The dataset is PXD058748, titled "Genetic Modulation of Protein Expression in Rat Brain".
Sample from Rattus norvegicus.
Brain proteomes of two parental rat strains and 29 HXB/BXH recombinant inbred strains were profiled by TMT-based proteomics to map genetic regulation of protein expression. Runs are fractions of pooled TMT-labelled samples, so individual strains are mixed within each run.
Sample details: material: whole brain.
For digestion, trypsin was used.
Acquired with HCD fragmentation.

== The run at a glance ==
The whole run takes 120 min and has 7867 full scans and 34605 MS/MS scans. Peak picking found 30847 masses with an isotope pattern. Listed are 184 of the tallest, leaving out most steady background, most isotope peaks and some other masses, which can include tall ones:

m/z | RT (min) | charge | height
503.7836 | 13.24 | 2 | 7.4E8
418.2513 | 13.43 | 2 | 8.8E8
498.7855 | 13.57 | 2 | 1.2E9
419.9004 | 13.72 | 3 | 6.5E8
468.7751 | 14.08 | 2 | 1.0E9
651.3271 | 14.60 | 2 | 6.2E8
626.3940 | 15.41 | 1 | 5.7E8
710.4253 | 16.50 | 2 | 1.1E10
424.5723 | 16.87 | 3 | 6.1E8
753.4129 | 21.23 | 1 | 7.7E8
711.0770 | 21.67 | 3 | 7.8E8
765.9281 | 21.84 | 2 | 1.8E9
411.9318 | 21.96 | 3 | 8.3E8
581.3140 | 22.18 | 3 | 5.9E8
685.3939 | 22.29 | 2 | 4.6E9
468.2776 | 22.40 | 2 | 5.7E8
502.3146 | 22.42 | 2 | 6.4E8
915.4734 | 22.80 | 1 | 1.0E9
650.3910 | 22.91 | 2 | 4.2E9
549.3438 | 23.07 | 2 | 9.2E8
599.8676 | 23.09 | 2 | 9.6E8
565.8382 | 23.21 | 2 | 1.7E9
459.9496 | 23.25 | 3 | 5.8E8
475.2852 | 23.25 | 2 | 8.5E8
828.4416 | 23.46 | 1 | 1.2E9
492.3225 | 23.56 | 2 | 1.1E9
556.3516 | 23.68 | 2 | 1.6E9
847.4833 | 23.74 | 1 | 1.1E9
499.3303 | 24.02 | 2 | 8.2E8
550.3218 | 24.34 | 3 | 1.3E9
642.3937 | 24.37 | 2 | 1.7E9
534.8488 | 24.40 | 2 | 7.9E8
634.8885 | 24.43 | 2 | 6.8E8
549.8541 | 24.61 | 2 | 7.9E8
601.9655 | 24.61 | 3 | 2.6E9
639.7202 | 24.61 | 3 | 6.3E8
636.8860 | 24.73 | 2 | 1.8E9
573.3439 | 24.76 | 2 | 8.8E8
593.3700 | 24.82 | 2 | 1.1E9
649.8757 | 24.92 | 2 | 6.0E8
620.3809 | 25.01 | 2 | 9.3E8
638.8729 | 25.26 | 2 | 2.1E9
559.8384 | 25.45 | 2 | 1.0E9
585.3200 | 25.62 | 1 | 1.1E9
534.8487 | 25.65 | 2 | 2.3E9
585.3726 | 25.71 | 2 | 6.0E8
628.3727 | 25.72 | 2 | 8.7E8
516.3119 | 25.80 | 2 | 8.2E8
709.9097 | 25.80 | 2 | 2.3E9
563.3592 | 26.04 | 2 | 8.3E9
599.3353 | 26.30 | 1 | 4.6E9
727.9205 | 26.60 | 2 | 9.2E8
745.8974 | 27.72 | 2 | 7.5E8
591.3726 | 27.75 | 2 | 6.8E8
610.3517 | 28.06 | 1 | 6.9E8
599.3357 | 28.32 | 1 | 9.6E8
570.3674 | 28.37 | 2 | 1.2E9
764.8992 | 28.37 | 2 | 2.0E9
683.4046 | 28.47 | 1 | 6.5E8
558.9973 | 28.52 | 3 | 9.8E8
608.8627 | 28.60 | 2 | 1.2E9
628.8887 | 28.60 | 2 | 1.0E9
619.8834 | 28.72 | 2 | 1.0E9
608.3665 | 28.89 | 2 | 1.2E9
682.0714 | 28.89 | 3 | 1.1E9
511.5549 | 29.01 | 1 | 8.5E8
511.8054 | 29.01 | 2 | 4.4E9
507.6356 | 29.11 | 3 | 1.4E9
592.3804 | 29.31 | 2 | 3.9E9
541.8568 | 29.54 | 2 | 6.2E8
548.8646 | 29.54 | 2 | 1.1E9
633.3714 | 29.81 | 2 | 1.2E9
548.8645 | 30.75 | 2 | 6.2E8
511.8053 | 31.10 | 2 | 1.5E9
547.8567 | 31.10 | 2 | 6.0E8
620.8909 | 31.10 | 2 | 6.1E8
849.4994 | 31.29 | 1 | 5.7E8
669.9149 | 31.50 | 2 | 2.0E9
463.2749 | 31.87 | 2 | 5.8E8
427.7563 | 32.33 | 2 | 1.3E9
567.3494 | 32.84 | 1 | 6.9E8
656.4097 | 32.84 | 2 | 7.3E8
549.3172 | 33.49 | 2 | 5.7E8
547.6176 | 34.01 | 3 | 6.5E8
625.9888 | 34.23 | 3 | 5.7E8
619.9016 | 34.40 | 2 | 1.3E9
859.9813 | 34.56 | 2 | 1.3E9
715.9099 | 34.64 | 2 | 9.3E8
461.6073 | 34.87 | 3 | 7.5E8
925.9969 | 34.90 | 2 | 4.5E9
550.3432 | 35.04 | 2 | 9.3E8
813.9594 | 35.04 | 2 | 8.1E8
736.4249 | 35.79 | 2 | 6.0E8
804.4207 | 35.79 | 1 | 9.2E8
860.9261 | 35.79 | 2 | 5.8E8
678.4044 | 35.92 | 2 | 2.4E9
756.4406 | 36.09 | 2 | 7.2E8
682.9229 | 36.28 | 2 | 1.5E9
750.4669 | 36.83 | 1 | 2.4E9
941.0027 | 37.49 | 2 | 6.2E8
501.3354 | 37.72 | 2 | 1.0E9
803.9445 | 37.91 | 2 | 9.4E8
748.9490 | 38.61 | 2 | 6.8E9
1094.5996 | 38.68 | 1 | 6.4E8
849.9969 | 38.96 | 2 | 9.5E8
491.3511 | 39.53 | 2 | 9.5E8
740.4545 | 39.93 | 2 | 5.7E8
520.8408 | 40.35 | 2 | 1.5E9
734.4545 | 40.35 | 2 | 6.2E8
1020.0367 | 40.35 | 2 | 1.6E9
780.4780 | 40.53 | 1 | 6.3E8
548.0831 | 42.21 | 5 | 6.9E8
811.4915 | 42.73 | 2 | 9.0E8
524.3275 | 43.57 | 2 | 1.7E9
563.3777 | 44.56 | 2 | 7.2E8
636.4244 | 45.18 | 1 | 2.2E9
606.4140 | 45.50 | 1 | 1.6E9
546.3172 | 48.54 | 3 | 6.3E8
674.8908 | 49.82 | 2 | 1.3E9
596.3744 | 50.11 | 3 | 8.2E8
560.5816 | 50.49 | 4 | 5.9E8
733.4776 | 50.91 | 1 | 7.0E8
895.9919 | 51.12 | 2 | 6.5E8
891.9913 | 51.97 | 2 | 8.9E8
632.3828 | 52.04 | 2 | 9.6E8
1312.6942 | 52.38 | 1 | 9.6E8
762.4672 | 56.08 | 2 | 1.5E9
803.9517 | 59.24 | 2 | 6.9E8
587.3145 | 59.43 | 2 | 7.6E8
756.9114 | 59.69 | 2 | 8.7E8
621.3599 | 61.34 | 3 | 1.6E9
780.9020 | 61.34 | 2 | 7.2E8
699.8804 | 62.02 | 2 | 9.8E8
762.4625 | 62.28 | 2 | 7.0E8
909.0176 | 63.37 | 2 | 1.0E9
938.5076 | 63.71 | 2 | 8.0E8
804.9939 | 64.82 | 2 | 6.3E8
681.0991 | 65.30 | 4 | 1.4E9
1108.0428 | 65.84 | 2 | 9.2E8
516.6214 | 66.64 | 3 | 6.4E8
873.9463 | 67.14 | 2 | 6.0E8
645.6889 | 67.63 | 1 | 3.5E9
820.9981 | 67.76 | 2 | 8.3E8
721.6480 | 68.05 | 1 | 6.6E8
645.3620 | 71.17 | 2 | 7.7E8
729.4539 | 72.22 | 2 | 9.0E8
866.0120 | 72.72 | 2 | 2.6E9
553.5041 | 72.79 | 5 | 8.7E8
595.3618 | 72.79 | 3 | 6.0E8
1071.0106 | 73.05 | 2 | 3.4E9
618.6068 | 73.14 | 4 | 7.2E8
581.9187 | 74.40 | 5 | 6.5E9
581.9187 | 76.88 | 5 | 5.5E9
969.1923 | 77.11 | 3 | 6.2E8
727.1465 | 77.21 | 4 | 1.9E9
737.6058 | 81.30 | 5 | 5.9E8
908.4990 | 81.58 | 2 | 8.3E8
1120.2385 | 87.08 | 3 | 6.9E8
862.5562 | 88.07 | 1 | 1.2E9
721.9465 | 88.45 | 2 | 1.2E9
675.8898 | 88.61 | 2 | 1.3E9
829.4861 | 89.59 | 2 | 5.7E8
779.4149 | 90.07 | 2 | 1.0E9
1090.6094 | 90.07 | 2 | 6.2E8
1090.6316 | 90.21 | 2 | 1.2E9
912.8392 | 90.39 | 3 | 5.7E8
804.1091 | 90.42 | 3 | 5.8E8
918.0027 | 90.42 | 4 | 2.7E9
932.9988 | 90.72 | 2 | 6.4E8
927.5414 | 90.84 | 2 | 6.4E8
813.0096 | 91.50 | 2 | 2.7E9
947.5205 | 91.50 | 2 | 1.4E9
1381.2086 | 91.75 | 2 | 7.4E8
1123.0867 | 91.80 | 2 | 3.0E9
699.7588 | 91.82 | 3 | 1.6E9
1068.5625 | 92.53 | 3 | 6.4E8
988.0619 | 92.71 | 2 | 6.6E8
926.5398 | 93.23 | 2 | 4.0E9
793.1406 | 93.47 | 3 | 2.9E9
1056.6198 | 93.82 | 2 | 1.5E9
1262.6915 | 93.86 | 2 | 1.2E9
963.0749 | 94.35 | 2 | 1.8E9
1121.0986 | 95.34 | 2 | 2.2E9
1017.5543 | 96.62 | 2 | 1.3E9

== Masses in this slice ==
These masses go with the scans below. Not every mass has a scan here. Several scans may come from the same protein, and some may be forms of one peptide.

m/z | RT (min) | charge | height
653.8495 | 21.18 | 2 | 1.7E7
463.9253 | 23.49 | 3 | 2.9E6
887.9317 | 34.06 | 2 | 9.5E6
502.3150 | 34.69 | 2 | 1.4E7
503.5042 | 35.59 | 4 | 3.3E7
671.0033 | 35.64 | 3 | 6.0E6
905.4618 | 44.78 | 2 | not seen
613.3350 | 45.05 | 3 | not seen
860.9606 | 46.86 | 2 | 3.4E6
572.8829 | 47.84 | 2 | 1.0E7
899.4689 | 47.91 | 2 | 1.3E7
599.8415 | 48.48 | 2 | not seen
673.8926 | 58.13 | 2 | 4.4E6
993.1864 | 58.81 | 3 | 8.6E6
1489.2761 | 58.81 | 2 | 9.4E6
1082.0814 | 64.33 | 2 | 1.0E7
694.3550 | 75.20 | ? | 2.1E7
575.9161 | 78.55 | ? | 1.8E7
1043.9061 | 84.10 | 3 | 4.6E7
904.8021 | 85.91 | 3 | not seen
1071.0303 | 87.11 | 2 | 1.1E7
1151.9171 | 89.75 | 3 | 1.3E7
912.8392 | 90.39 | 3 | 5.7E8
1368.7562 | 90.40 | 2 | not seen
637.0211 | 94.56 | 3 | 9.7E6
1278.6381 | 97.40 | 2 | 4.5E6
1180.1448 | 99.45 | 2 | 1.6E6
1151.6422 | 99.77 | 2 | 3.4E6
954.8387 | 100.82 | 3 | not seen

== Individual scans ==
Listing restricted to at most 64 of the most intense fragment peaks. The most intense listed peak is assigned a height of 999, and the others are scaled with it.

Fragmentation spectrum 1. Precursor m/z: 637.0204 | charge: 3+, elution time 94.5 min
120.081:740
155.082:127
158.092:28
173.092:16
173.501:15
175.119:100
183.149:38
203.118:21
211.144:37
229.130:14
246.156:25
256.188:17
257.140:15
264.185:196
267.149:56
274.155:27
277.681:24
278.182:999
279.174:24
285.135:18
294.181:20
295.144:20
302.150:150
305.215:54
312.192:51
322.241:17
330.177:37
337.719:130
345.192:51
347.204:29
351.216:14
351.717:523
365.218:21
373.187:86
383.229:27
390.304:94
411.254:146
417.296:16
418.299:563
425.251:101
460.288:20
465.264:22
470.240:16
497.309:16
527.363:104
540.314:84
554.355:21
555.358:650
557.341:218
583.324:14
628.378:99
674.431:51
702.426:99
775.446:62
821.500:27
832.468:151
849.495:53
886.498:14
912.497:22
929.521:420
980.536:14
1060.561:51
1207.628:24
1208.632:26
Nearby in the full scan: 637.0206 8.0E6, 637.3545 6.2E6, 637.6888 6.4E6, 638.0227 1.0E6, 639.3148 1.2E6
Best match: (tmtpro)-LHFFMPGFAPLTAR [0.99]
Protein: Tubulin beta-3 chain (Tubb3, Q4QRB4)
Peak identities: imm F (120.081), internal PG (155.082), y1-NH3 (158.092), internal TA (173.092), y1 (175.119), internal PL-CO (183.149), internal PL (211.144), y2-NH3 (229.130), y2 (246.156), internal HF-CO (257.140), internal FF-CO (267.149), b2++ (278.182), y5++ (279.174), internal HF (285.135), internal PLT-H2O (294.181), internal FF (295.144), internal PGF (302.150), whole tag (305.215), internal PLT (312.192), y3-NH3 (330.177), y3 (347.204), b3++ (351.717), internal PGFA (373.187), internal APLT (383.229), a1 (390.304), b1 (418.299), b4++ (425.251), y4 (460.288), y9++ (465.264), internal PGFAP (470.240), a2 (527.363), y5-NH3 (540.314), b2 (555.358), y5 (557.341), internal PGFAPL (583.324), y6 (628.378), a3 (674.431), b3 (702.426), y7 (775.446), a4 (821.500), y8 (832.468), b4 (849.495), y9-NH3 (912.497), y9 (929.521), b5 (980.536), y10 (1060.561), y11 (1207.628), y11 M+1 (1208.632)

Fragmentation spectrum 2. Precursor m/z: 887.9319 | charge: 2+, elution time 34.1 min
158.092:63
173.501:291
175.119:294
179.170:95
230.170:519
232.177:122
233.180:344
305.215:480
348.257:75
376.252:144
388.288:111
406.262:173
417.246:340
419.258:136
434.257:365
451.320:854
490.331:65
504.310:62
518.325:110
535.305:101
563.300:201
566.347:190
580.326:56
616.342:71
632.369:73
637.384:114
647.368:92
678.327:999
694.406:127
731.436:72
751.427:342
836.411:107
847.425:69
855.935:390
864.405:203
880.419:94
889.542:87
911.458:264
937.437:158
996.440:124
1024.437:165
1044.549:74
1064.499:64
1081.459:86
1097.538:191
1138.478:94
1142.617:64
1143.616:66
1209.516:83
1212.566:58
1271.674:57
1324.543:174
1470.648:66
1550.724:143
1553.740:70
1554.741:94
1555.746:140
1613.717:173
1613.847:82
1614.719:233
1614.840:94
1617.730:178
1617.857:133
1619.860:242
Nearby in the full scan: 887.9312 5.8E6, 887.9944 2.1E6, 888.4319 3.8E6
Best match: (tmtpro)-EEDWC(cam)GGADK(tmtpro) [0.99]
Protein: Triple functional domain protein (Trio, F1M0Z1)
Peak identities: whole tag (305.215), a1 (406.262), b1 (434.257), y1 (451.320), a2 (535.305), b2 (563.300), y2 (566.347), y3 (637.384), b3 (678.327), y4 (694.406), y5 (751.427), a4 (836.411), b4 (864.405), y6 (911.458), a5 (996.440), b5 (1024.437), b6 (1081.459), y7 (1097.538), b7 (1138.478), b8 (1209.516), y8 (1212.566), b9 (1324.543)
Likely interfering peptide: (tmtpro)-AQQVAVQEQEIAR, 2+, precursor 887.49. Ions: y1 (175.119), b2 (504.310), y5 (616.342), b3 (632.369), b4 (731.436), y10 (1142.617)

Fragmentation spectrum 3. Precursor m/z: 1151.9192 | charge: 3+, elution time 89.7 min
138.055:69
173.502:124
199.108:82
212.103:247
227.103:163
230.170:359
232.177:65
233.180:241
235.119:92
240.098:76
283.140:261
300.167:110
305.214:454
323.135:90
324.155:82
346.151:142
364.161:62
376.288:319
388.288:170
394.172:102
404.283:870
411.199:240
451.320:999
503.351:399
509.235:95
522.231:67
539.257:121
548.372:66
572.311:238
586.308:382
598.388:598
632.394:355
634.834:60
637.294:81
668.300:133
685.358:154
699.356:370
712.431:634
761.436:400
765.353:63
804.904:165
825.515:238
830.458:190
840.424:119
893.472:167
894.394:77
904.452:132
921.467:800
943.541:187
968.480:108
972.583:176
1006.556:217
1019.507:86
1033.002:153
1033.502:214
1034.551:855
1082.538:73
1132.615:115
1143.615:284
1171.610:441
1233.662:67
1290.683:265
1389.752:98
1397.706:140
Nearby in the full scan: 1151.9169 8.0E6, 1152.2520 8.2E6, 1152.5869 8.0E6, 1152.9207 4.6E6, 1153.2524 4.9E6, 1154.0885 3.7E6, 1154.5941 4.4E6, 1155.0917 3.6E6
Best match: (tmtpro)-VVEEC(cam)LHPEPNAQQEVGTC(cam)FLNFK(tmtpro) [0.99]
Protein: Phosphatidylinositol-3,4,5-trisphosphate-dependent Rac exchange factor 2 (Prex2, A0ABK0L6V7)
Peak identities: internal PE-CO (199.108), internal PN (212.103), internal PE (227.103), internal HP (235.119), internal PNA (283.140), whole tag (305.214), internal PEP (324.155), internal HPE-H2O (346.151), internal HPE (364.161), a1 (376.288), b1 (404.283), internal PNAQ (411.199), y1 (451.320), b2 (503.351), internal PEPNA (509.235), internal PNAQQ (539.257), b7++ (586.308), y2 (598.388), b3 (632.394), b8++ (634.834), internal PEPNAQ (637.294), internal PNAQQE (668.300), b9++ (699.356), y3 (712.431), b4 (761.436), b11++ (804.904), y4 (825.515), b12++ (840.424), a5 (893.472), b13++ (904.452), b5 (921.467), b14++ (968.480), y5 (972.583), a6 (1006.556), b15++ (1033.002), b15++ M+1 (1033.502), b6 (1034.551), b16++ (1082.538), y6 (1132.615), a7 (1143.615), b7 (1171.610), y7 (1233.662), y8 (1290.683), y9 (1389.752), b9 (1397.706)

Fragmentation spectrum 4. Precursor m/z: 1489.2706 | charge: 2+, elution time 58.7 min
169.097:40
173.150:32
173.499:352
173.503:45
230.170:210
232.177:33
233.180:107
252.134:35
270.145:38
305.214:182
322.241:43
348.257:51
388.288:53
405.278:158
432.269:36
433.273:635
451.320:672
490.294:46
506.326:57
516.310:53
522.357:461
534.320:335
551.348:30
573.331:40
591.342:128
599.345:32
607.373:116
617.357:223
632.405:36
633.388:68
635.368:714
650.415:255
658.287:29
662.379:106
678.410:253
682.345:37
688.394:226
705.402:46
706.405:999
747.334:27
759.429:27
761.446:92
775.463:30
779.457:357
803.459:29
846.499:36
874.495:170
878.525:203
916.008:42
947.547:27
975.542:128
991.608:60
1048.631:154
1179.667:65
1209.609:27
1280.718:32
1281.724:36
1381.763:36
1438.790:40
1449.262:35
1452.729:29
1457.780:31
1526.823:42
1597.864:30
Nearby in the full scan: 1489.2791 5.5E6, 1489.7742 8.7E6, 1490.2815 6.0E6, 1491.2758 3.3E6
Best match: (tmtpro)-QTTAPATM(ox)STAASGTTMGLVEQAK(tmtpro) [0.99]
Protein: Calcium/calmodulin-dependent protein kinase type II subunit beta (Camk2b, P08413)
Peak identities: internal AP (169.097), internal TAP-H2O (252.134), internal TAP (270.145), whole tag (305.214), a1 (405.278), b1 (433.273), y1 (451.320), a2 (506.326), b2-H2O (516.310), y2 (522.357), b2 (534.320), a3 (607.373), b3-H2O (617.357), y3-H2O (632.405), y3-NH3 (633.388), b3 (635.368), y3 (650.415), a4 (678.410), b4-H2O (688.394), b4 (706.405), y4-H2O (761.446), a5 (775.463), y4 (779.457), b5 (803.459), a6 (846.499), b6 (874.495), y5 (878.525), a7 (947.547), b7 (975.542), y6 (991.608), y7 (1048.631), y8 (1179.667), b9 (1209.609), y9 (1280.718), y9 M+1 (1281.724), y10 (1381.763), y11 (1438.790), b12 (1452.729)

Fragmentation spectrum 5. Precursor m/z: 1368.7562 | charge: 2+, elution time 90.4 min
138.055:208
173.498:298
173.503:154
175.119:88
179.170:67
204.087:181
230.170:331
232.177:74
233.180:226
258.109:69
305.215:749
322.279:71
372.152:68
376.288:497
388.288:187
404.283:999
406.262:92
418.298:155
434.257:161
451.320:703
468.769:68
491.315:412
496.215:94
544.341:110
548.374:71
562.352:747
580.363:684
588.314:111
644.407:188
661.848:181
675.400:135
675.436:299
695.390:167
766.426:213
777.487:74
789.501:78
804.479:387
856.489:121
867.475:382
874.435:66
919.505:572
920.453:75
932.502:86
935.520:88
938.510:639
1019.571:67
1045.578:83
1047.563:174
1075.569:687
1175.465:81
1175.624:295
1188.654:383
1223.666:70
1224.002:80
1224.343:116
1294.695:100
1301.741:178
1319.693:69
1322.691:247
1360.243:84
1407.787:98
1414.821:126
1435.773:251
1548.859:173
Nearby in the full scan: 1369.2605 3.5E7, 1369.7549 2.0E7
Best match: (tmtpro)-VSALEDQQFLIIHATADEK(tmtpro) [0.99]
Protein: A-type potassium channel modulatory protein DPP6 (Dpp6, P46101)
Peak identities: whole tag (305.215), internal DQQ (372.152), a1 (376.288), b1 (404.283), y1 (451.320), b2 (491.315), b3-H2O (544.341), b3 (562.352), y2 (580.363), b4 (675.436), y3 (695.390), y4 (766.426), b5 (804.479), y5 (867.475), b6 (919.505), b14++ (935.520), y6 (938.510), a7 (1019.571), b7 (1047.563), y7 (1075.569), b8 (1175.624), y8 (1188.654), a9 (1294.695), y9 (1301.741), b9 (1322.691), precursor-NH3++ (1360.243), a10 (1407.787), y10 (1414.821), b10 (1435.773), b11 (1548.859)

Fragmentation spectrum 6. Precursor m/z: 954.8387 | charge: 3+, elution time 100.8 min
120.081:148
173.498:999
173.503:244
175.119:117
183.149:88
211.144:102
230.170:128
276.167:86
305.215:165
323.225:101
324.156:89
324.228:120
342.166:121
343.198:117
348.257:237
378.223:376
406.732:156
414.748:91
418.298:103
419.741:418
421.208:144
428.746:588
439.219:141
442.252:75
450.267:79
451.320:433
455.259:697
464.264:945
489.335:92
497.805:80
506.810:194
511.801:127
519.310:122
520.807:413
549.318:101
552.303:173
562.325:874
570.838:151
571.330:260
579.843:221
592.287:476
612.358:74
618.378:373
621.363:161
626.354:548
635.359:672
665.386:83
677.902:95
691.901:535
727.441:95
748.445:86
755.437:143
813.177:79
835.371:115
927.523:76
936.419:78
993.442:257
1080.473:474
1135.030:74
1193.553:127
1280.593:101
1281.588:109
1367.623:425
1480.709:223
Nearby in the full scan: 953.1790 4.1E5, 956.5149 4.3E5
Best match: (tmtpro)-DVVHTAITQIISSLSGTGADLC(cam)GSR [0.99]
Protein: NBAS subunit of NRZ tethering complex (Nbas, F1M0U5)
Peak identities: y1 (175.119), whole tag (305.215), internal ITQ (343.198), b4++ (378.223), b5-H2O++ (419.741), b5++ (428.746), b6-H2O++ (455.259), b6++ (464.264), b7-H2O++ (511.801), b2 (519.310), b7++ (520.807), b8-H2O++ (562.325), b8++ (571.330), y5 (592.287), b3 (618.378), b9-H2O++ (626.354), b9++ (635.359), b10++ (691.901), a4 (727.441), b11++ (748.445), b4 (755.437), y8 (835.371), b6 (927.523), y9 (936.419), y10 (993.442), y11 (1080.473), y12 (1193.553), y13 (1280.593), y13 M+1 (1281.588), y14 (1367.623), y15 (1480.709)

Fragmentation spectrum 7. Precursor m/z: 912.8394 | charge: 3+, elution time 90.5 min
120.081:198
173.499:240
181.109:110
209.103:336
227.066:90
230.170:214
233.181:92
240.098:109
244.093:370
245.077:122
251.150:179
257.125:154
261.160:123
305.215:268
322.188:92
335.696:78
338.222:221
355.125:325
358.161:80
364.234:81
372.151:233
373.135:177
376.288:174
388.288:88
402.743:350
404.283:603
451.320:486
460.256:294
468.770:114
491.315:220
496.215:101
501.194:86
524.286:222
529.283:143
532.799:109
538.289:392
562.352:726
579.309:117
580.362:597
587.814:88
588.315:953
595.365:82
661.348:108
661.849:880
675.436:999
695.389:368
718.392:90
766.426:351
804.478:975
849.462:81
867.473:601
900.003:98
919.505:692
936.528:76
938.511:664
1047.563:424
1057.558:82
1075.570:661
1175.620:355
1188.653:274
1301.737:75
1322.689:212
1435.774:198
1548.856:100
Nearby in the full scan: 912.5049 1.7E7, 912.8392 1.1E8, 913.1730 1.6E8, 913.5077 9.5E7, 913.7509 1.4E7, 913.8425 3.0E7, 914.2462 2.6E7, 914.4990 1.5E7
The same neutral mass as scan 5, at another charge and at about the same time. Recurring here: that scan's y2, y3, y4, y5, y6, y7, y8 and y9.
Best match: (tmtpro)-VSALEDQQFLIIHATADEK(tmtpro) [0.99]
Protein: A-type potassium channel modulatory protein DPP6 (Dpp6, P46101)
Peak identities: imm F (120.081), internal HA-CO (181.109), internal HA (209.103), internal ED-H2O (227.066), internal DQ (244.093), internal ED (245.077), internal IH (251.150), internal QQ (257.125), internal FL (261.160), whole tag (305.215), internal IHA (322.188), internal EDQ-H2O (355.125), internal LED (358.161), internal IIH (364.234), internal DQQ (372.151), internal EDQ (373.135), a1 (376.288), b1 (404.283), y1 (451.320), b2 (491.315), internal EDQQ (501.194), y7-H2O++ (529.283), y7++ (538.289), b3 (562.352), y2 (580.362), b4 (675.436), y3 (695.389), y4 (766.426), b5 (804.478), y5-H2O (849.462), y5 (867.473), b13++ (900.003), b6 (919.505), y6 (938.511), b7 (1047.563), y7-H2O (1057.558), y7 (1075.570), b8 (1175.620), y8 (1188.653), y9 (1301.737), b9 (1322.689), b10 (1435.774), b11 (1548.856)

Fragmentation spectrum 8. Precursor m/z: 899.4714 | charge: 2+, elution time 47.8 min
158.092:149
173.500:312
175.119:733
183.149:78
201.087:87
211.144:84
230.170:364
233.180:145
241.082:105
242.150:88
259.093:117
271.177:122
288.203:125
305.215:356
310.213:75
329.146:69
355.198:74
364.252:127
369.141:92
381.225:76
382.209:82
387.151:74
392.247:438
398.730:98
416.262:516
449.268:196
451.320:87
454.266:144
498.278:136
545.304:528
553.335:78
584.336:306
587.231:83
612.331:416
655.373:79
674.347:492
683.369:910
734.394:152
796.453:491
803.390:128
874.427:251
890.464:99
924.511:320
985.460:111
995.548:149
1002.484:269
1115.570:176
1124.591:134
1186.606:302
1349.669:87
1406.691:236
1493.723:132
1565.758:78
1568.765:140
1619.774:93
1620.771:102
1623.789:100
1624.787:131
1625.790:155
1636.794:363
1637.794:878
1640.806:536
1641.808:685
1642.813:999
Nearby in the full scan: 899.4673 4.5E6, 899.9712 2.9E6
Best match: (tmtpro)-SGYAIQAEEEQLR [0.99]
Protein: Nuclear pore complex protein Nup54 (Nup54, P70582)
Peak identities: y1-NH3 (158.092), y1 (175.119), internal AE (201.087), internal EE-H2O (241.082), internal IQ (242.150), internal EE (259.093), y2-NH3 (271.177), y2 (288.203), whole tag (305.215), internal QAE (329.146), a1 (364.252), internal EEQ-H2O (369.141), internal EEQ (387.151), b1 (392.247), y3 (416.262), b2 (449.268), y4 (545.304), a3 (584.336), b3 (612.331), a4 (655.373), y5 (674.347), b4 (683.369), b5 (796.453), y6 (803.390), y7 (874.427), precursor-H2O++ (890.464), b6 (924.511), y8-NH3 (985.460), b7 (995.548), y8 (1002.484), y9 (1115.570), b8 (1124.591), y10 (1186.606), y11 (1349.669), y12 (1406.691)

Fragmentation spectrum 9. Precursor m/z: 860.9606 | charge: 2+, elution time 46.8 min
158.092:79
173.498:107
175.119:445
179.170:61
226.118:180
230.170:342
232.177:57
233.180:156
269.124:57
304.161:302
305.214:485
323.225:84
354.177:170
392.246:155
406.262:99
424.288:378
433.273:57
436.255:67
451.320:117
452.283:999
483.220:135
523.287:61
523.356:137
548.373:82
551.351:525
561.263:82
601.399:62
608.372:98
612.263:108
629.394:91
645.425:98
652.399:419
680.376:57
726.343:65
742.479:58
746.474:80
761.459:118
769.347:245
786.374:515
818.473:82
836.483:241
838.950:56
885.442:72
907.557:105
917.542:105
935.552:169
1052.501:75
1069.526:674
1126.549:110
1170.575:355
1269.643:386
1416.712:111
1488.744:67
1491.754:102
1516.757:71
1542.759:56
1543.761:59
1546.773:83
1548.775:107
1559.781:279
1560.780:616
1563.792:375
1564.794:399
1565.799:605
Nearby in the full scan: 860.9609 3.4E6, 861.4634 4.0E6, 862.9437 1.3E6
Best match: (tmtpro)-FVTPSVPQQEER [0.99]
Protein: Coiled-coil domain-containing protein 141 (Ccdc141, D3ZEY0)
Peak identities: y1-NH3 (158.092), y1 (175.119), internal PQ (226.118), y2 (304.161), whole tag (305.214), internal PQQ (354.177), a1 (424.288), b1 (452.283), internal PQQE (483.220), a2 (523.356), b2 (551.351), y4 (561.263), internal PQQEE (612.263), b3 (652.399), y6-NH3 (769.347), y6 (786.374), b5-H2O (818.473), b5 (836.483), y7 (885.442), a6 (907.557), b6-H2O (917.542), b6 (935.552), y9-NH3 (1052.501), y9 (1069.526), y10 (1170.575), y11 (1269.643)

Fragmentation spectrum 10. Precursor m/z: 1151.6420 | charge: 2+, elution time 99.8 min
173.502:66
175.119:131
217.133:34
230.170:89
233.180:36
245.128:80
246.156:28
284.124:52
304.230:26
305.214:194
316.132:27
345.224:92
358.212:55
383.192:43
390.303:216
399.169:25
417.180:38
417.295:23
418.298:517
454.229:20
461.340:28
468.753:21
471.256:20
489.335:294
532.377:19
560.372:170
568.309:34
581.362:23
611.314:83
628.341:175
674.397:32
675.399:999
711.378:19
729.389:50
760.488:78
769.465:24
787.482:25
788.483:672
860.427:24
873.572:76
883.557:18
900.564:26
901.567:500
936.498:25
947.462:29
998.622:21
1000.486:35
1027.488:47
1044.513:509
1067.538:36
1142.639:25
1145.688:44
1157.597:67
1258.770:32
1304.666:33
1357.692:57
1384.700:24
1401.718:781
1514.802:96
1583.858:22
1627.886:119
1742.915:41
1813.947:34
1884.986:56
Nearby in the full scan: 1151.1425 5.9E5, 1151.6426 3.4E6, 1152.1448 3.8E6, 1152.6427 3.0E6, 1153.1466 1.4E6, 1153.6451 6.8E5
Best match: (tmtpro)-LAADLLPFIPSMTPGEVAR [0.99]
Protein: FAST kinase domain-containing protein 4 (Tbrg4, Q5M9G9)
Peak identities: y1 (175.119), internal PF-CO (217.133), internal PF (245.128), y2 (246.156), internal PGE (284.124), whole tag (305.214), internal PSM (316.132), y3 (345.224), internal LPF (358.212), internal PGEV (383.192), a1 (390.303), internal PSMT (417.180), b1 (418.298), internal PGEVA (454.229), a2 (461.340), b2 (489.335), a3 (532.377), b3 (560.372), y6-NH3 (611.314), y6 (628.341), b4 (675.399), y7-H2O (711.378), y7 (729.389), a5 (760.488), b5 (788.483), y8 (860.427), a6 (873.572), b6-H2O (883.557), b6 (901.567), y9 (947.462), b7 (998.622), y10-NH3 (1027.488), y10 (1044.513), precursor-H2O++ (1142.639), b8 (1145.688), y11 (1157.597), b9 (1258.770), y12 (1304.666), y13-NH3 (1384.700), y13 (1401.718), y14 (1514.802), y15 (1627.886), y16 (1742.915), y17 (1813.947), y18 (1884.986)

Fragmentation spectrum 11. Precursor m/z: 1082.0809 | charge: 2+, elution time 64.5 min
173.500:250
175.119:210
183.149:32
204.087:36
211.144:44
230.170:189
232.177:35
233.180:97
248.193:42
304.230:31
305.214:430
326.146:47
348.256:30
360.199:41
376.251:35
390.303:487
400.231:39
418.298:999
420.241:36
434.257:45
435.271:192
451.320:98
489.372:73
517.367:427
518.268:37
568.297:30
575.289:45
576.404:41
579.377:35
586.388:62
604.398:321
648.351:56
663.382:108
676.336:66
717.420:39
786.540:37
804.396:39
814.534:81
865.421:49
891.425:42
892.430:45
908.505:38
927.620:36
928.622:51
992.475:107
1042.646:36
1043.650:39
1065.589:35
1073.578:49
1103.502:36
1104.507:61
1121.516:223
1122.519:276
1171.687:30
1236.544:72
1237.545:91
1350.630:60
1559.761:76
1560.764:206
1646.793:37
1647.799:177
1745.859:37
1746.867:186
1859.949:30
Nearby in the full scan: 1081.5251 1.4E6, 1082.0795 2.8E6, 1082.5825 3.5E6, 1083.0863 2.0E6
Best match: (tmtpro)-IVSPLIDETSQTGGTGQR [0.99]
Protein: Dual specificity calcium/calmodulin-dependent 3',5'-cyclic nucleotide phosphodiesterase 1C (Pde1c, Q63421)
Peak identities: y1 (175.119), internal PL-CO (183.149), internal PL (211.144), whole tag (305.214), y3 (360.199), a1 (390.303), b1 (418.298), a2 (489.372), b2 (517.367), y5 (518.268), internal PLIDE (568.297), y6 (575.289), a3 (576.404), b3-H2O (586.388), b3 (604.398), y7 (676.336), a5 (786.540), y8 (804.396), b5 (814.534), y9 (891.425), y9 M+1 (892.430), b6 (927.620), y10 (992.475), b7 (1042.646), b7 M+1 (1043.650), y11-H2O (1103.502), y11 (1121.516), y11 M+1 (1122.519), b8 (1171.687), y12 (1236.544), y12 M+1 (1237.545), y15 (1559.761), y16 (1646.793), y17 (1745.859)

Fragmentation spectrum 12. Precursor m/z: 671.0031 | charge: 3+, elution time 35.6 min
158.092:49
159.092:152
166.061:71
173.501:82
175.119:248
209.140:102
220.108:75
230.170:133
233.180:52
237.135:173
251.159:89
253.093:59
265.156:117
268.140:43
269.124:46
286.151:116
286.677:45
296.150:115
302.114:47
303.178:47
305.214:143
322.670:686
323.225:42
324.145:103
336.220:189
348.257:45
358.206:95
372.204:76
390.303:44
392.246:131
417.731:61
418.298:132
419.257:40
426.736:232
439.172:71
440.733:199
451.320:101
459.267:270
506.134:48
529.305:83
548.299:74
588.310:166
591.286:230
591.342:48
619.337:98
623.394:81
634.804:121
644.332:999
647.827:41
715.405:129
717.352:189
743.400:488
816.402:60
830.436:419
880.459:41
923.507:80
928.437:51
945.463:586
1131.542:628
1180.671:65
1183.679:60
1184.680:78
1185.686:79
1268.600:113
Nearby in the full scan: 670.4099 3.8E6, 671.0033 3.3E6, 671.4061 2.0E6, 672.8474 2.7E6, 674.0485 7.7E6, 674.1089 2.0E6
Best match: (tmtpro)-SHDVHWDIEEGVQR [0.99]
Protein: GPI-anchor transamidase component PIGS (Pigs, Q5XI31)
Peak identities: y1-NH3 (158.092), imm W (159.092), y1 (175.119), internal VH-CO (209.140), internal VH (237.135), internal HD (253.093), b2++ (265.156), y2-NH3 (286.151), internal HW-CO (296.150), internal WD (302.114), y2 (303.178), whole tag (305.214), b3++ (322.670), internal HW (324.145), b4++ (372.204), b1 (392.246), internal HWD (439.172), b5++ (440.733), y4 (459.267), b2 (529.305), y5 (588.310), b7++ (591.286), y10++ (634.804), b3 (644.332), b8++ (647.827), a4 (715.405), y6 (717.352), b4 (743.400), y7 (830.436), b5 (880.459), y8-NH3 (928.437), y8 (945.463), y9 (1131.542), y10 (1268.600)

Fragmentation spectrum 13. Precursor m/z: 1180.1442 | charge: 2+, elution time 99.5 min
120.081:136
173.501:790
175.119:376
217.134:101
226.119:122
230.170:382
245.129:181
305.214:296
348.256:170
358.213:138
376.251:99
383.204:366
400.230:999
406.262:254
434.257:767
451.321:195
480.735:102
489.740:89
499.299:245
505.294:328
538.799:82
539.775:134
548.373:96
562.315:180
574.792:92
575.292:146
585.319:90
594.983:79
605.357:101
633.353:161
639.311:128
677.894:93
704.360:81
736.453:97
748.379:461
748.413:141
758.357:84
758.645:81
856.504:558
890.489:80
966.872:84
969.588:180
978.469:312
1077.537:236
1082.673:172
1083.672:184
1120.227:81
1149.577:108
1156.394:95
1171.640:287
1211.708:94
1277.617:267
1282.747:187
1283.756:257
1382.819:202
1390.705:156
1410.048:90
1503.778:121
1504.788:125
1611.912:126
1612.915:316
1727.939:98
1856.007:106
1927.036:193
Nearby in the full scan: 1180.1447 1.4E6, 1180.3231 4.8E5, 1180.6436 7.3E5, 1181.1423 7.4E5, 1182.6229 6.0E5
Best match: (tmtpro)-EAGADTEVAELLPFLVPGAR [0.99]
Protein: Protein HGH1 homolog (Hgh1, Q6AY79)
Peak identities: imm F (120.081), y1 (175.119), internal PF-CO (217.134), internal PGA (226.119), internal PF (245.129), whole tag (305.214), internal LPF (358.213), y4-NH3 (383.204), y4 (400.230), a1 (406.262), b1 (434.257), y5 (499.299), b2 (505.294), b3 (562.315), a4 (605.357), b4 (633.353), b5 (748.379), y8 (856.504), y17-H2O++ (890.489), y9 (969.588), b7 (978.469), b8 (1077.537), y10 (1082.673), y10 M+1 (1083.672), precursor-NH3++ (1171.640), y11 (1211.708), b10 (1277.617), y12 (1282.747), y12 M+1 (1283.756), b11 (1390.705), b12 (1503.778), b12 M+1 (1504.788), y15 (1611.912)

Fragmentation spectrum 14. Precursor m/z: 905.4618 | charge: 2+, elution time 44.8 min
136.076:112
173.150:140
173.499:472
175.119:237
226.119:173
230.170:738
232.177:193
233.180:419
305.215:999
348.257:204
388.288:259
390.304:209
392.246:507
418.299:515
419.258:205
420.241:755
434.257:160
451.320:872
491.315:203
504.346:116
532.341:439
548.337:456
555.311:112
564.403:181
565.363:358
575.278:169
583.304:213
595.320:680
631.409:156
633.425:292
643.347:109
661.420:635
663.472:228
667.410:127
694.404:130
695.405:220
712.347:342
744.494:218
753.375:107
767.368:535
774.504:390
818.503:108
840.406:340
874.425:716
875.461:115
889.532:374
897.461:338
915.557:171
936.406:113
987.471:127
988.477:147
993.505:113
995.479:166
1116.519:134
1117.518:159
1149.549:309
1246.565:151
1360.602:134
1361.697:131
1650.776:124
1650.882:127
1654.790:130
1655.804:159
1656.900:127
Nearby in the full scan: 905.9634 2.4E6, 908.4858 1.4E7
Best match: (tmtpro)-DYEQFEENK(tmtpro) [0.99]
Protein: MSL complex subunit 2 (Msl2, A0A8I6AT15)
Peak identities: imm Y (136.076), whole tag (305.215), a1 (392.246), b1 (420.241), y1 (451.320), y2-NH3 (548.337), a2 (555.311), y2 (565.363), b2 (583.304), y3 (694.404), b3 (712.347), b4 (840.406), b5 (987.471), b5 M+1 (988.477), b6 (1116.519), b6 M+1 (1117.518)

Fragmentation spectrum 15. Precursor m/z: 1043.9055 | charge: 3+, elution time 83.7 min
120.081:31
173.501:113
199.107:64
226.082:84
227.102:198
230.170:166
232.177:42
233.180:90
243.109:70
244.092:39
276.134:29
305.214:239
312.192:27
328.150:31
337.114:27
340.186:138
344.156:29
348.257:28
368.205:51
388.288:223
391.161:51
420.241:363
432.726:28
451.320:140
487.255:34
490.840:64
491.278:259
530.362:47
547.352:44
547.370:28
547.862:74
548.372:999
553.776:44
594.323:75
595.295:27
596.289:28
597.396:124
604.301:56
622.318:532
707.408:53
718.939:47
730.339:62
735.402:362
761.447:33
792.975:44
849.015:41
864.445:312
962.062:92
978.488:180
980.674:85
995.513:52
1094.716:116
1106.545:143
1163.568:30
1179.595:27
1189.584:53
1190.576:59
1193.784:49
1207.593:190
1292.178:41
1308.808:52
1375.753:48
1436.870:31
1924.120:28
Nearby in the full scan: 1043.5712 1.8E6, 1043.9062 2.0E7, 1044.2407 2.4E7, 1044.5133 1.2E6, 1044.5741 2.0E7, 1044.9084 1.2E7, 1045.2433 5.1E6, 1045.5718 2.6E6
Best match: (tmtpro)-DAMLENQTPELFQDVNK(tmtpro)PK(tmtpro) [0.99]
Protein: Fatty acid synthase (Fasn, P12785)
Peak identities: imm F (120.081), internal TP (199.107), internal EN-H2O (226.082), internal PE (227.102), internal NQ (243.109), internal EN (244.092), internal FQ (276.134), whole tag (305.214), internal TPE (328.150), internal PEL (340.186), internal NQT (344.156), internal FQD (391.161), b1 (420.241), y1 (451.320), internal PELF (487.255), y3++ (490.840), b2 (491.278), y2-H2O (530.362), internal NK(tmtpro) (547.352), y4++ (547.862), y2 (548.372), a3 (594.323), y5++ (597.396), b3 (622.318), a4 (707.408), y7++ (718.939), internal PELFQD (730.339), b4 (735.402), internal DVNK(tmtpro) (761.447), y9++ (849.015), b5 (864.445), y11++ (962.062), b6 (978.488), y3 (980.674), y4 (1094.716), b7 (1106.545), a8 (1179.595), b8-H2O (1189.584), b8-NH3 (1190.576), y5 (1193.784), b8 (1207.593), y6 (1308.808), y7 (1436.870)

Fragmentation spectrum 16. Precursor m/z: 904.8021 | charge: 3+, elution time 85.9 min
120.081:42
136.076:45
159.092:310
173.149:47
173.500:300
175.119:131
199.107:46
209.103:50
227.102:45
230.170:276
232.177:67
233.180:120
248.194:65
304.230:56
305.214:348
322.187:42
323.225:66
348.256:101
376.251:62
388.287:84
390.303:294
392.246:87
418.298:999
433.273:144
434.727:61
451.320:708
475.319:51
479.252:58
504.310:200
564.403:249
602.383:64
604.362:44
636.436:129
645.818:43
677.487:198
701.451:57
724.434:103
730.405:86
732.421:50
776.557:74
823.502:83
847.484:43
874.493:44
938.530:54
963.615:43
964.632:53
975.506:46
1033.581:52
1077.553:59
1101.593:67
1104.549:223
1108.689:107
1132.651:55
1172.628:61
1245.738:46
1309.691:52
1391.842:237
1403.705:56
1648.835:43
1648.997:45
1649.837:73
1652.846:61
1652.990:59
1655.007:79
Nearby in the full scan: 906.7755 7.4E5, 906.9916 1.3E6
Best match: (tmtpro)-QAPESSAEWLHAYDVC(cam)LK(tmtpro) [0.99]
Protein: NBAS subunit of NRZ tethering complex (Nbas, F1M0U5)
Peak identities: imm Y (136.076), imm W (159.092), whole tag (305.214), internal LHA (322.187), b1 (433.273), y1 (451.320), b2 (504.310), y2 (564.403), y3 (724.434), b4 (730.405), y4 (823.502), y5 (938.530), b7 (975.506), y6 (1101.593), b8 (1104.549), y7 (1172.628), y8 (1309.691), b10 (1403.705)

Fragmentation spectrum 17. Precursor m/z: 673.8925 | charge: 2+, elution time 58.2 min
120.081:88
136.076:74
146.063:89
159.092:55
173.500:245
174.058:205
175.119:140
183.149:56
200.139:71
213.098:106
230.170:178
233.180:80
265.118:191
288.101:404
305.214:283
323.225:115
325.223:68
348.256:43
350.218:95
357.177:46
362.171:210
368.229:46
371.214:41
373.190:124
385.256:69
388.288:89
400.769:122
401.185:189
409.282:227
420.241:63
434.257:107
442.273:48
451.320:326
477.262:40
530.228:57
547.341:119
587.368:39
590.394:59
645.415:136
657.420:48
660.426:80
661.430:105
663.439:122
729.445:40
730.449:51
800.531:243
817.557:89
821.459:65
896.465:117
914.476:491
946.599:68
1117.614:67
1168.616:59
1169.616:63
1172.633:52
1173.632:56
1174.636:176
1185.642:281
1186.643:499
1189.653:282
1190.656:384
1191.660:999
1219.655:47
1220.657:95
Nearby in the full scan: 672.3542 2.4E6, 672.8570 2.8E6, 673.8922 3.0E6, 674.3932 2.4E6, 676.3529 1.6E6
Best match: (ac)-MNLEPLRK(tmtpro) [0.95]
Protein: CDC16 cell division cycle 16 homolog (S. cerevisiae) (Cdc16, Q4V884)
Peak identities: a1 (146.063), b1 (174.058), b2 (288.101), whole tag (305.214), internal NLE (357.177), a3 (373.190), y4-NH3++ (400.769), b3 (401.185), y4++ (409.282), y1 (451.320), b4 (530.228), y7++ (587.368), y2-NH3 (590.394), y4-NH3 (800.531), y4 (817.557), b7 (896.465), y5 (946.599)

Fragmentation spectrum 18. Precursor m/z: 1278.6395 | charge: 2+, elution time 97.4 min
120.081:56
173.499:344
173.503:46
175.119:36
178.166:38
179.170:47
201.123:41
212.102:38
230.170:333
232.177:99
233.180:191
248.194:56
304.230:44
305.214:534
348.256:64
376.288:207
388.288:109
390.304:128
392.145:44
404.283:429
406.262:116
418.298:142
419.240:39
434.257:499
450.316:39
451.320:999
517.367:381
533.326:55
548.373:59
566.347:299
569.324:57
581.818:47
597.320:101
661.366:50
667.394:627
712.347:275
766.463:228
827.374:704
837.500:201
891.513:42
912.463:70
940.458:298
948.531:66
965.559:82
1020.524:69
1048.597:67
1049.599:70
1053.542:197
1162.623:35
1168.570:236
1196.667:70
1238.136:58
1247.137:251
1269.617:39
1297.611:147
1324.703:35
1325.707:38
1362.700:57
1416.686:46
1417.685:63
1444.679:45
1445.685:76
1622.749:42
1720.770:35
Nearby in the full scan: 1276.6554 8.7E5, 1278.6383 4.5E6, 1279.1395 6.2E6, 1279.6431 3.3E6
Best match: (tmtpro)-EYDDLLDEFM(ox)QAVTDK(tmtpro) [0.99]
Protein: Malic enzyme (Me3, A0A0G2K4C6)
Peak identities: imm F (120.081), internal VT (201.123), whole tag (305.214), internal DEF (392.145), a1 (406.262), b1 (434.257), y1 (451.320), y2 (566.347), a2 (569.324), b2 (597.320), y3 (667.394), b3 (712.347), y4 (766.463), b4 (827.374), y5 (837.500), a5 (912.463), b5 (940.458), y6-NH3 (948.531), y6 (965.559), y7-CH4SO (1048.597), y7-CH4SO M+1 (1049.599), b6 (1053.542), b7 (1168.570), a8 (1269.617), b8 (1297.611), y9-CH4SO (1324.703), y9-CH4SO M+1 (1325.707), a9 (1416.686), a9 M+1 (1417.685), b9 (1444.679), b9 M+1 (1445.685)

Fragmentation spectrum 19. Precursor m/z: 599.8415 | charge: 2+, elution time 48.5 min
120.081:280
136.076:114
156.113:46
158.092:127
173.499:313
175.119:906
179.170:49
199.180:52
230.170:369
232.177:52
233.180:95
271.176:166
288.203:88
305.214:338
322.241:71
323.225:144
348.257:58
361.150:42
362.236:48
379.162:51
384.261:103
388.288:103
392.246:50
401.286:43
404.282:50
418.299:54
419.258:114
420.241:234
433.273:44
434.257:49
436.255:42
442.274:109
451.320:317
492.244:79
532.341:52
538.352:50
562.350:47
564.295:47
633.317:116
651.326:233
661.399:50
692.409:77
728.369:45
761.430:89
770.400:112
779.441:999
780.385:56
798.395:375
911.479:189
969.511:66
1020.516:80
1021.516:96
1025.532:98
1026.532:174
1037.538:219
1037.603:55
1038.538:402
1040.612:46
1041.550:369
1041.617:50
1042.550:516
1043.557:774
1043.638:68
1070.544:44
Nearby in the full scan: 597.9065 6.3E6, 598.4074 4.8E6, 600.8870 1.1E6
Best match: (tmtpro)-DSGSFLLR [0.99]
Protein: Divergent protein kinase domain 2A (Dipk2a, A0A0G2K1M5)
Peak identities: imm F (120.081), y1-NH3 (158.092), y1 (175.119), y2-NH3 (271.176), y2 (288.203), whole tag (305.214), internal SGSF (379.162), y3-NH3 (384.261), a1 (392.246), y3 (401.286), b1 (420.241), b3 (564.295), b4-H2O (633.317), b4 (651.326), y6 (692.409), y7-H2O (761.430), a5 (770.400), y7 (779.441), b5-H2O (780.385), b5 (798.395), b6 (911.479)

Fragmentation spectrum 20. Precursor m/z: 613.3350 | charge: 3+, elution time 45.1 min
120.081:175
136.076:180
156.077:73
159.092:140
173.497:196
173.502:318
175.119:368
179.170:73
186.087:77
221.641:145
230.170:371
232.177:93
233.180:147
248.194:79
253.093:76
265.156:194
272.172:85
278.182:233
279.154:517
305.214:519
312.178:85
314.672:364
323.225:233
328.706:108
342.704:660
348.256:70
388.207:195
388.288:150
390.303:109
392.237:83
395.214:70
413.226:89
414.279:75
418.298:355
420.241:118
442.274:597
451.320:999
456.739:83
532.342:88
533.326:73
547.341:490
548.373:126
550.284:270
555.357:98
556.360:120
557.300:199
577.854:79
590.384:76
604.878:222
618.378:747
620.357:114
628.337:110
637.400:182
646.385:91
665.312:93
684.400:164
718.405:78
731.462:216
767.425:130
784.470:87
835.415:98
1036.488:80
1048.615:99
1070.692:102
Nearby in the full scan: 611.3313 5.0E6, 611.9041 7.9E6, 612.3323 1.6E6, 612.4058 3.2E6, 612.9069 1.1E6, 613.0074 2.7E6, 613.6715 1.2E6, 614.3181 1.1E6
Best match: (tmtpro)-LEAIANSGLDHTHR [0.99]
Protein: Choline transporter-like protein 1 (Slc44a1, Q8VII6)
Peak identities: y1 (175.119), whole tag (305.214), y2 (312.178), a1 (390.303), y3-H2O (395.214), y3 (413.226), b1 (418.298), b2 (547.341), y4 (550.284), a3 (590.384), b3 (618.378), y5 (665.312), b4 (731.462), y7 (835.415), y9 (1036.488)

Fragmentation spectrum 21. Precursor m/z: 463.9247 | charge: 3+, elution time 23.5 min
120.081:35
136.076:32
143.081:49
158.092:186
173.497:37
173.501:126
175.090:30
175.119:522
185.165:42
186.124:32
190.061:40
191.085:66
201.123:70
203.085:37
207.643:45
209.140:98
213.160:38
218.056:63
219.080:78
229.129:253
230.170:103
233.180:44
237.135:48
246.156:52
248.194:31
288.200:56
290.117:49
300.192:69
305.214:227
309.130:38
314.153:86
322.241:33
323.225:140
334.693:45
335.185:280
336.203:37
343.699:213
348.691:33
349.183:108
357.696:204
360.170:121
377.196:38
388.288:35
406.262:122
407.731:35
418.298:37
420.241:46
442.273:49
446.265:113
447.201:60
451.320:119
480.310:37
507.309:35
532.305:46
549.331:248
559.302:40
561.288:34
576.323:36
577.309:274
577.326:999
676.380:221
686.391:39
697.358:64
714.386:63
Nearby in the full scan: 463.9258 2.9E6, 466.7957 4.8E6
Best match: (tmtpro)-TGNHVLSMAR [0.99]
Protein: Copine-5 (Cpne5, A0A8I6A0U5)
Peak identities: y1-NH3 (158.092), internal MA-CO (175.090), y1 (175.119), internal VL-CO (185.165), internal SM-CO (191.085), internal LS (201.123), internal MA (203.085), internal HV-CO (209.140), internal VL (213.160), internal SM (219.080), y2-NH3 (229.129), internal HV (237.135), y2 (246.156), internal SMA (290.117), internal VLS (300.192), whole tag (305.214), internal GNH (309.130), b4-H2O++ (348.691), b4-NH3++ (349.183), b4++ (357.696), y3-NH3 (360.170), y3 (377.196), b1 (406.262), y4-NH3 (447.201), a3 (549.331), y5-H2O (559.302), y5 (577.309), b3 (577.326), y6 (676.380), a4 (686.391), b4-NH3 (697.358), b4 (714.386)

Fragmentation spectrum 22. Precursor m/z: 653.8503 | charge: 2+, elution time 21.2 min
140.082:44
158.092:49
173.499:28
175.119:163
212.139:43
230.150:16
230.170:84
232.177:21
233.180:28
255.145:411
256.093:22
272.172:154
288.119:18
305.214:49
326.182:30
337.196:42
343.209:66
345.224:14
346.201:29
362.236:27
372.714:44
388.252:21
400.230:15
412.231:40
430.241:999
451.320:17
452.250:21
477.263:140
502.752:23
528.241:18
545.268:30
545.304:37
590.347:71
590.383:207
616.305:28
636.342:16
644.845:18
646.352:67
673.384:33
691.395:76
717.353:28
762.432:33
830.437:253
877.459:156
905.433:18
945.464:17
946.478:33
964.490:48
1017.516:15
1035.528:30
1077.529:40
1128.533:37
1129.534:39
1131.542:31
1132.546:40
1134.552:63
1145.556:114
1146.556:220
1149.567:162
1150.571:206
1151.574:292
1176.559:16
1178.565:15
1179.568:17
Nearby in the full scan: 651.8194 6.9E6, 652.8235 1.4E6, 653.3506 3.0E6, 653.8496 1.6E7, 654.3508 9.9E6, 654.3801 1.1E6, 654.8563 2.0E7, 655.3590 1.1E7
Best match: (tmtpro)-GDLTADSAPR [0.99]
Protein: Guided entry of tail-anchored proteins factor CAMLG (Camlg, Q6DGG9)
Peak identities: y1-NH3 (158.092), y1 (175.119), y2-NH3 (255.145), y2 (272.172), internal TAD (288.119), whole tag (305.214), y3-NH3 (326.182), y3 (343.209), b1 (362.236), y4-H2O (412.231), y4 (430.241), b2 (477.263), y5-NH3 (528.241), y5 (545.268), b3 (590.347), y6 (616.305), precursor-H2O++ (644.845), b4-H2O (673.384), b4 (691.395), y7 (717.353), b5 (762.432), y8 (830.437), b6 (877.459), y9 (945.464), b7-H2O (946.478), b7 (964.490), b8-H2O (1017.516), b8 (1035.528)

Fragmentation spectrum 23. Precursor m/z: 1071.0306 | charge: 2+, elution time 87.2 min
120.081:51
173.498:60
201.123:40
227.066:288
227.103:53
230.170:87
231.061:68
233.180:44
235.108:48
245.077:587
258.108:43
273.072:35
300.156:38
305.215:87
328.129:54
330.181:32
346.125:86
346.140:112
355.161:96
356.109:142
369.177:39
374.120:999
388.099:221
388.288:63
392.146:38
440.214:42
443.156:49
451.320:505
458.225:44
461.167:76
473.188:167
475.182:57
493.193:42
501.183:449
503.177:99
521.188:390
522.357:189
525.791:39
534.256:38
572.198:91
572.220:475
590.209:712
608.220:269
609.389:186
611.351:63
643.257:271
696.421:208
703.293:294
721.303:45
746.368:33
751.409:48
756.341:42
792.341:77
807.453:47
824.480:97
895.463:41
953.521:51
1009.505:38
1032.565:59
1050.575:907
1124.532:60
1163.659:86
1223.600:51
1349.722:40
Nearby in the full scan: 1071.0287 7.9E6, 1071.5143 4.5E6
Best match: (ac)-SDEFSLADALPEQSSAK(tmtpro) [0.99]
Protein: MAPK-interacting and spindle-stabilizing protein-like (Mapk1ip1l, A6KE44)
Peak identities: imm F (120.081), internal SL (201.123), b2-H2O (227.066), internal PE (227.103), internal FS (235.108), b2 (245.077), internal EQ (258.108), internal LAD (300.156), whole tag (305.215), a3 (346.125), internal PEQ (355.161), b3-H2O (356.109), b3 (374.120), internal DEF (392.146), y1 (451.320), a4 (493.193), b4-H2O (503.177), b4 (521.188), y2 (522.357), b5-H2O (590.209), b5 (608.220), y3 (609.389), y4 (696.421), b6-H2O (703.293), b6 (721.303), b7 (792.341), y5-NH3 (807.453), y5 (824.480), y6 (953.521), y7-H2O (1032.565), y7 (1050.575), y8 (1163.659), y10 (1349.722)

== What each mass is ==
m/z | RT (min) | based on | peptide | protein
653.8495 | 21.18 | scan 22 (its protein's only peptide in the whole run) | (tmtpro)-GDLTADSAPR | Camlg (rests on one peptide)
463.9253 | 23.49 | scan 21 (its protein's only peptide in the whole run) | (tmtpro)-TGNHVLSMAR | Cpne5 (rests on one peptide)
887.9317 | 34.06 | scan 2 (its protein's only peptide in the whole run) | (tmtpro)-EEDWC(cam)GGADK(tmtpro) | Trio (rests on one peptide)
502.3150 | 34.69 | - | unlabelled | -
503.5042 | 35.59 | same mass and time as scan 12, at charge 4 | (tmtpro)-SHDVHWDIEEGVQR | Pigs
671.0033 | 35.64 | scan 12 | (tmtpro)-SHDVHWDIEEGVQR | Pigs
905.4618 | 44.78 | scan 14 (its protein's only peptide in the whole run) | (tmtpro)-DYEQFEENK(tmtpro) | Msl2 (rests on one peptide)
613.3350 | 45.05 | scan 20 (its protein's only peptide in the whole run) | (tmtpro)-LEAIANSGLDHTHR | Slc44a1 (rests on one peptide)
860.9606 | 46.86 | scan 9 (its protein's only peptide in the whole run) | (tmtpro)-FVTPSVPQQEER | Ccdc141 (rests on one peptide)
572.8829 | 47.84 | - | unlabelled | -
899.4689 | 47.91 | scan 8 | (tmtpro)-SGYAIQAEEEQLR | Nup54
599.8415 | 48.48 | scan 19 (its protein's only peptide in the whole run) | (tmtpro)-DSGSFLLR | Dipk2a (rests on one peptide)
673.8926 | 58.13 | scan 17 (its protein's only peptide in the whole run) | (ac)-MNLEPLRK(tmtpro) | Cdc16 (rests on one peptide)
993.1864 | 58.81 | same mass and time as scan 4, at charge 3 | (tmtpro)-QTTAPATM(ox)STAASGTTMGLVEQAK(tmtpro) | Camk2b
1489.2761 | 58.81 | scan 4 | (tmtpro)-QTTAPATM(ox)STAASGTTMGLVEQAK(tmtpro) | Camk2b
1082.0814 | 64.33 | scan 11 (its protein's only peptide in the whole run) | (tmtpro)-IVSPLIDETSQTGGTGQR | Pde1c (rests on one peptide)
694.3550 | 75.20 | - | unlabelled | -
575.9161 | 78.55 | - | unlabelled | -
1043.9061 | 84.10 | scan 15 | (tmtpro)-DAMLENQTPELFQDVNK(tmtpro)PK(tmtpro) | Fasn
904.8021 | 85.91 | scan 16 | (tmtpro)-QAPESSAEWLHAYDVC(cam)LK(tmtpro) | Nbas
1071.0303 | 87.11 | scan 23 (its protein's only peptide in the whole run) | (ac)-SDEFSLADALPEQSSAK(tmtpro) | Mapk1ip1l (rests on one peptide)
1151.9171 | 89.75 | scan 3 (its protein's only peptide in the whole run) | (tmtpro)-VVEEC(cam)LHPEPNAQQEVGTC(cam)FLNFK(tmtpro) | Prex2 (rests on one peptide)
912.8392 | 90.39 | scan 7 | (tmtpro)-VSALEDQQFLIIHATADEK(tmtpro) | Dpp6
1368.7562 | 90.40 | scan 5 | (tmtpro)-VSALEDQQFLIIHATADEK(tmtpro) | Dpp6
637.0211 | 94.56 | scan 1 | (tmtpro)-LHFFMPGFAPLTAR | Tubb3
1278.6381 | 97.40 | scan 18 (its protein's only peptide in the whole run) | (tmtpro)-EYDDLLDEFM(ox)QAVTDK(tmtpro) | Me3 (rests on one peptide)
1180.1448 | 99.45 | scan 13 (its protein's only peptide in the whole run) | (tmtpro)-EAGADTEVAELLPFLVPGAR | Hgh1 (rests on one peptide)
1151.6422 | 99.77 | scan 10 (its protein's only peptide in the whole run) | (tmtpro)-LAADLLPFIPSMTPGEVAR | Tbrg4 (rests on one peptide)
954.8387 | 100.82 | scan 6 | (tmtpro)-DVVHTAITQIISSLSGTGADLC(cam)GSR | Nbas

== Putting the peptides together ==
- Scans 6 and 16: 2 peptides of NBAS subunit of NRZ tethering complex (Nbas, F1M0U5). These scans cover residues 1887-1904 and 2057-2081 of its 2393 residues.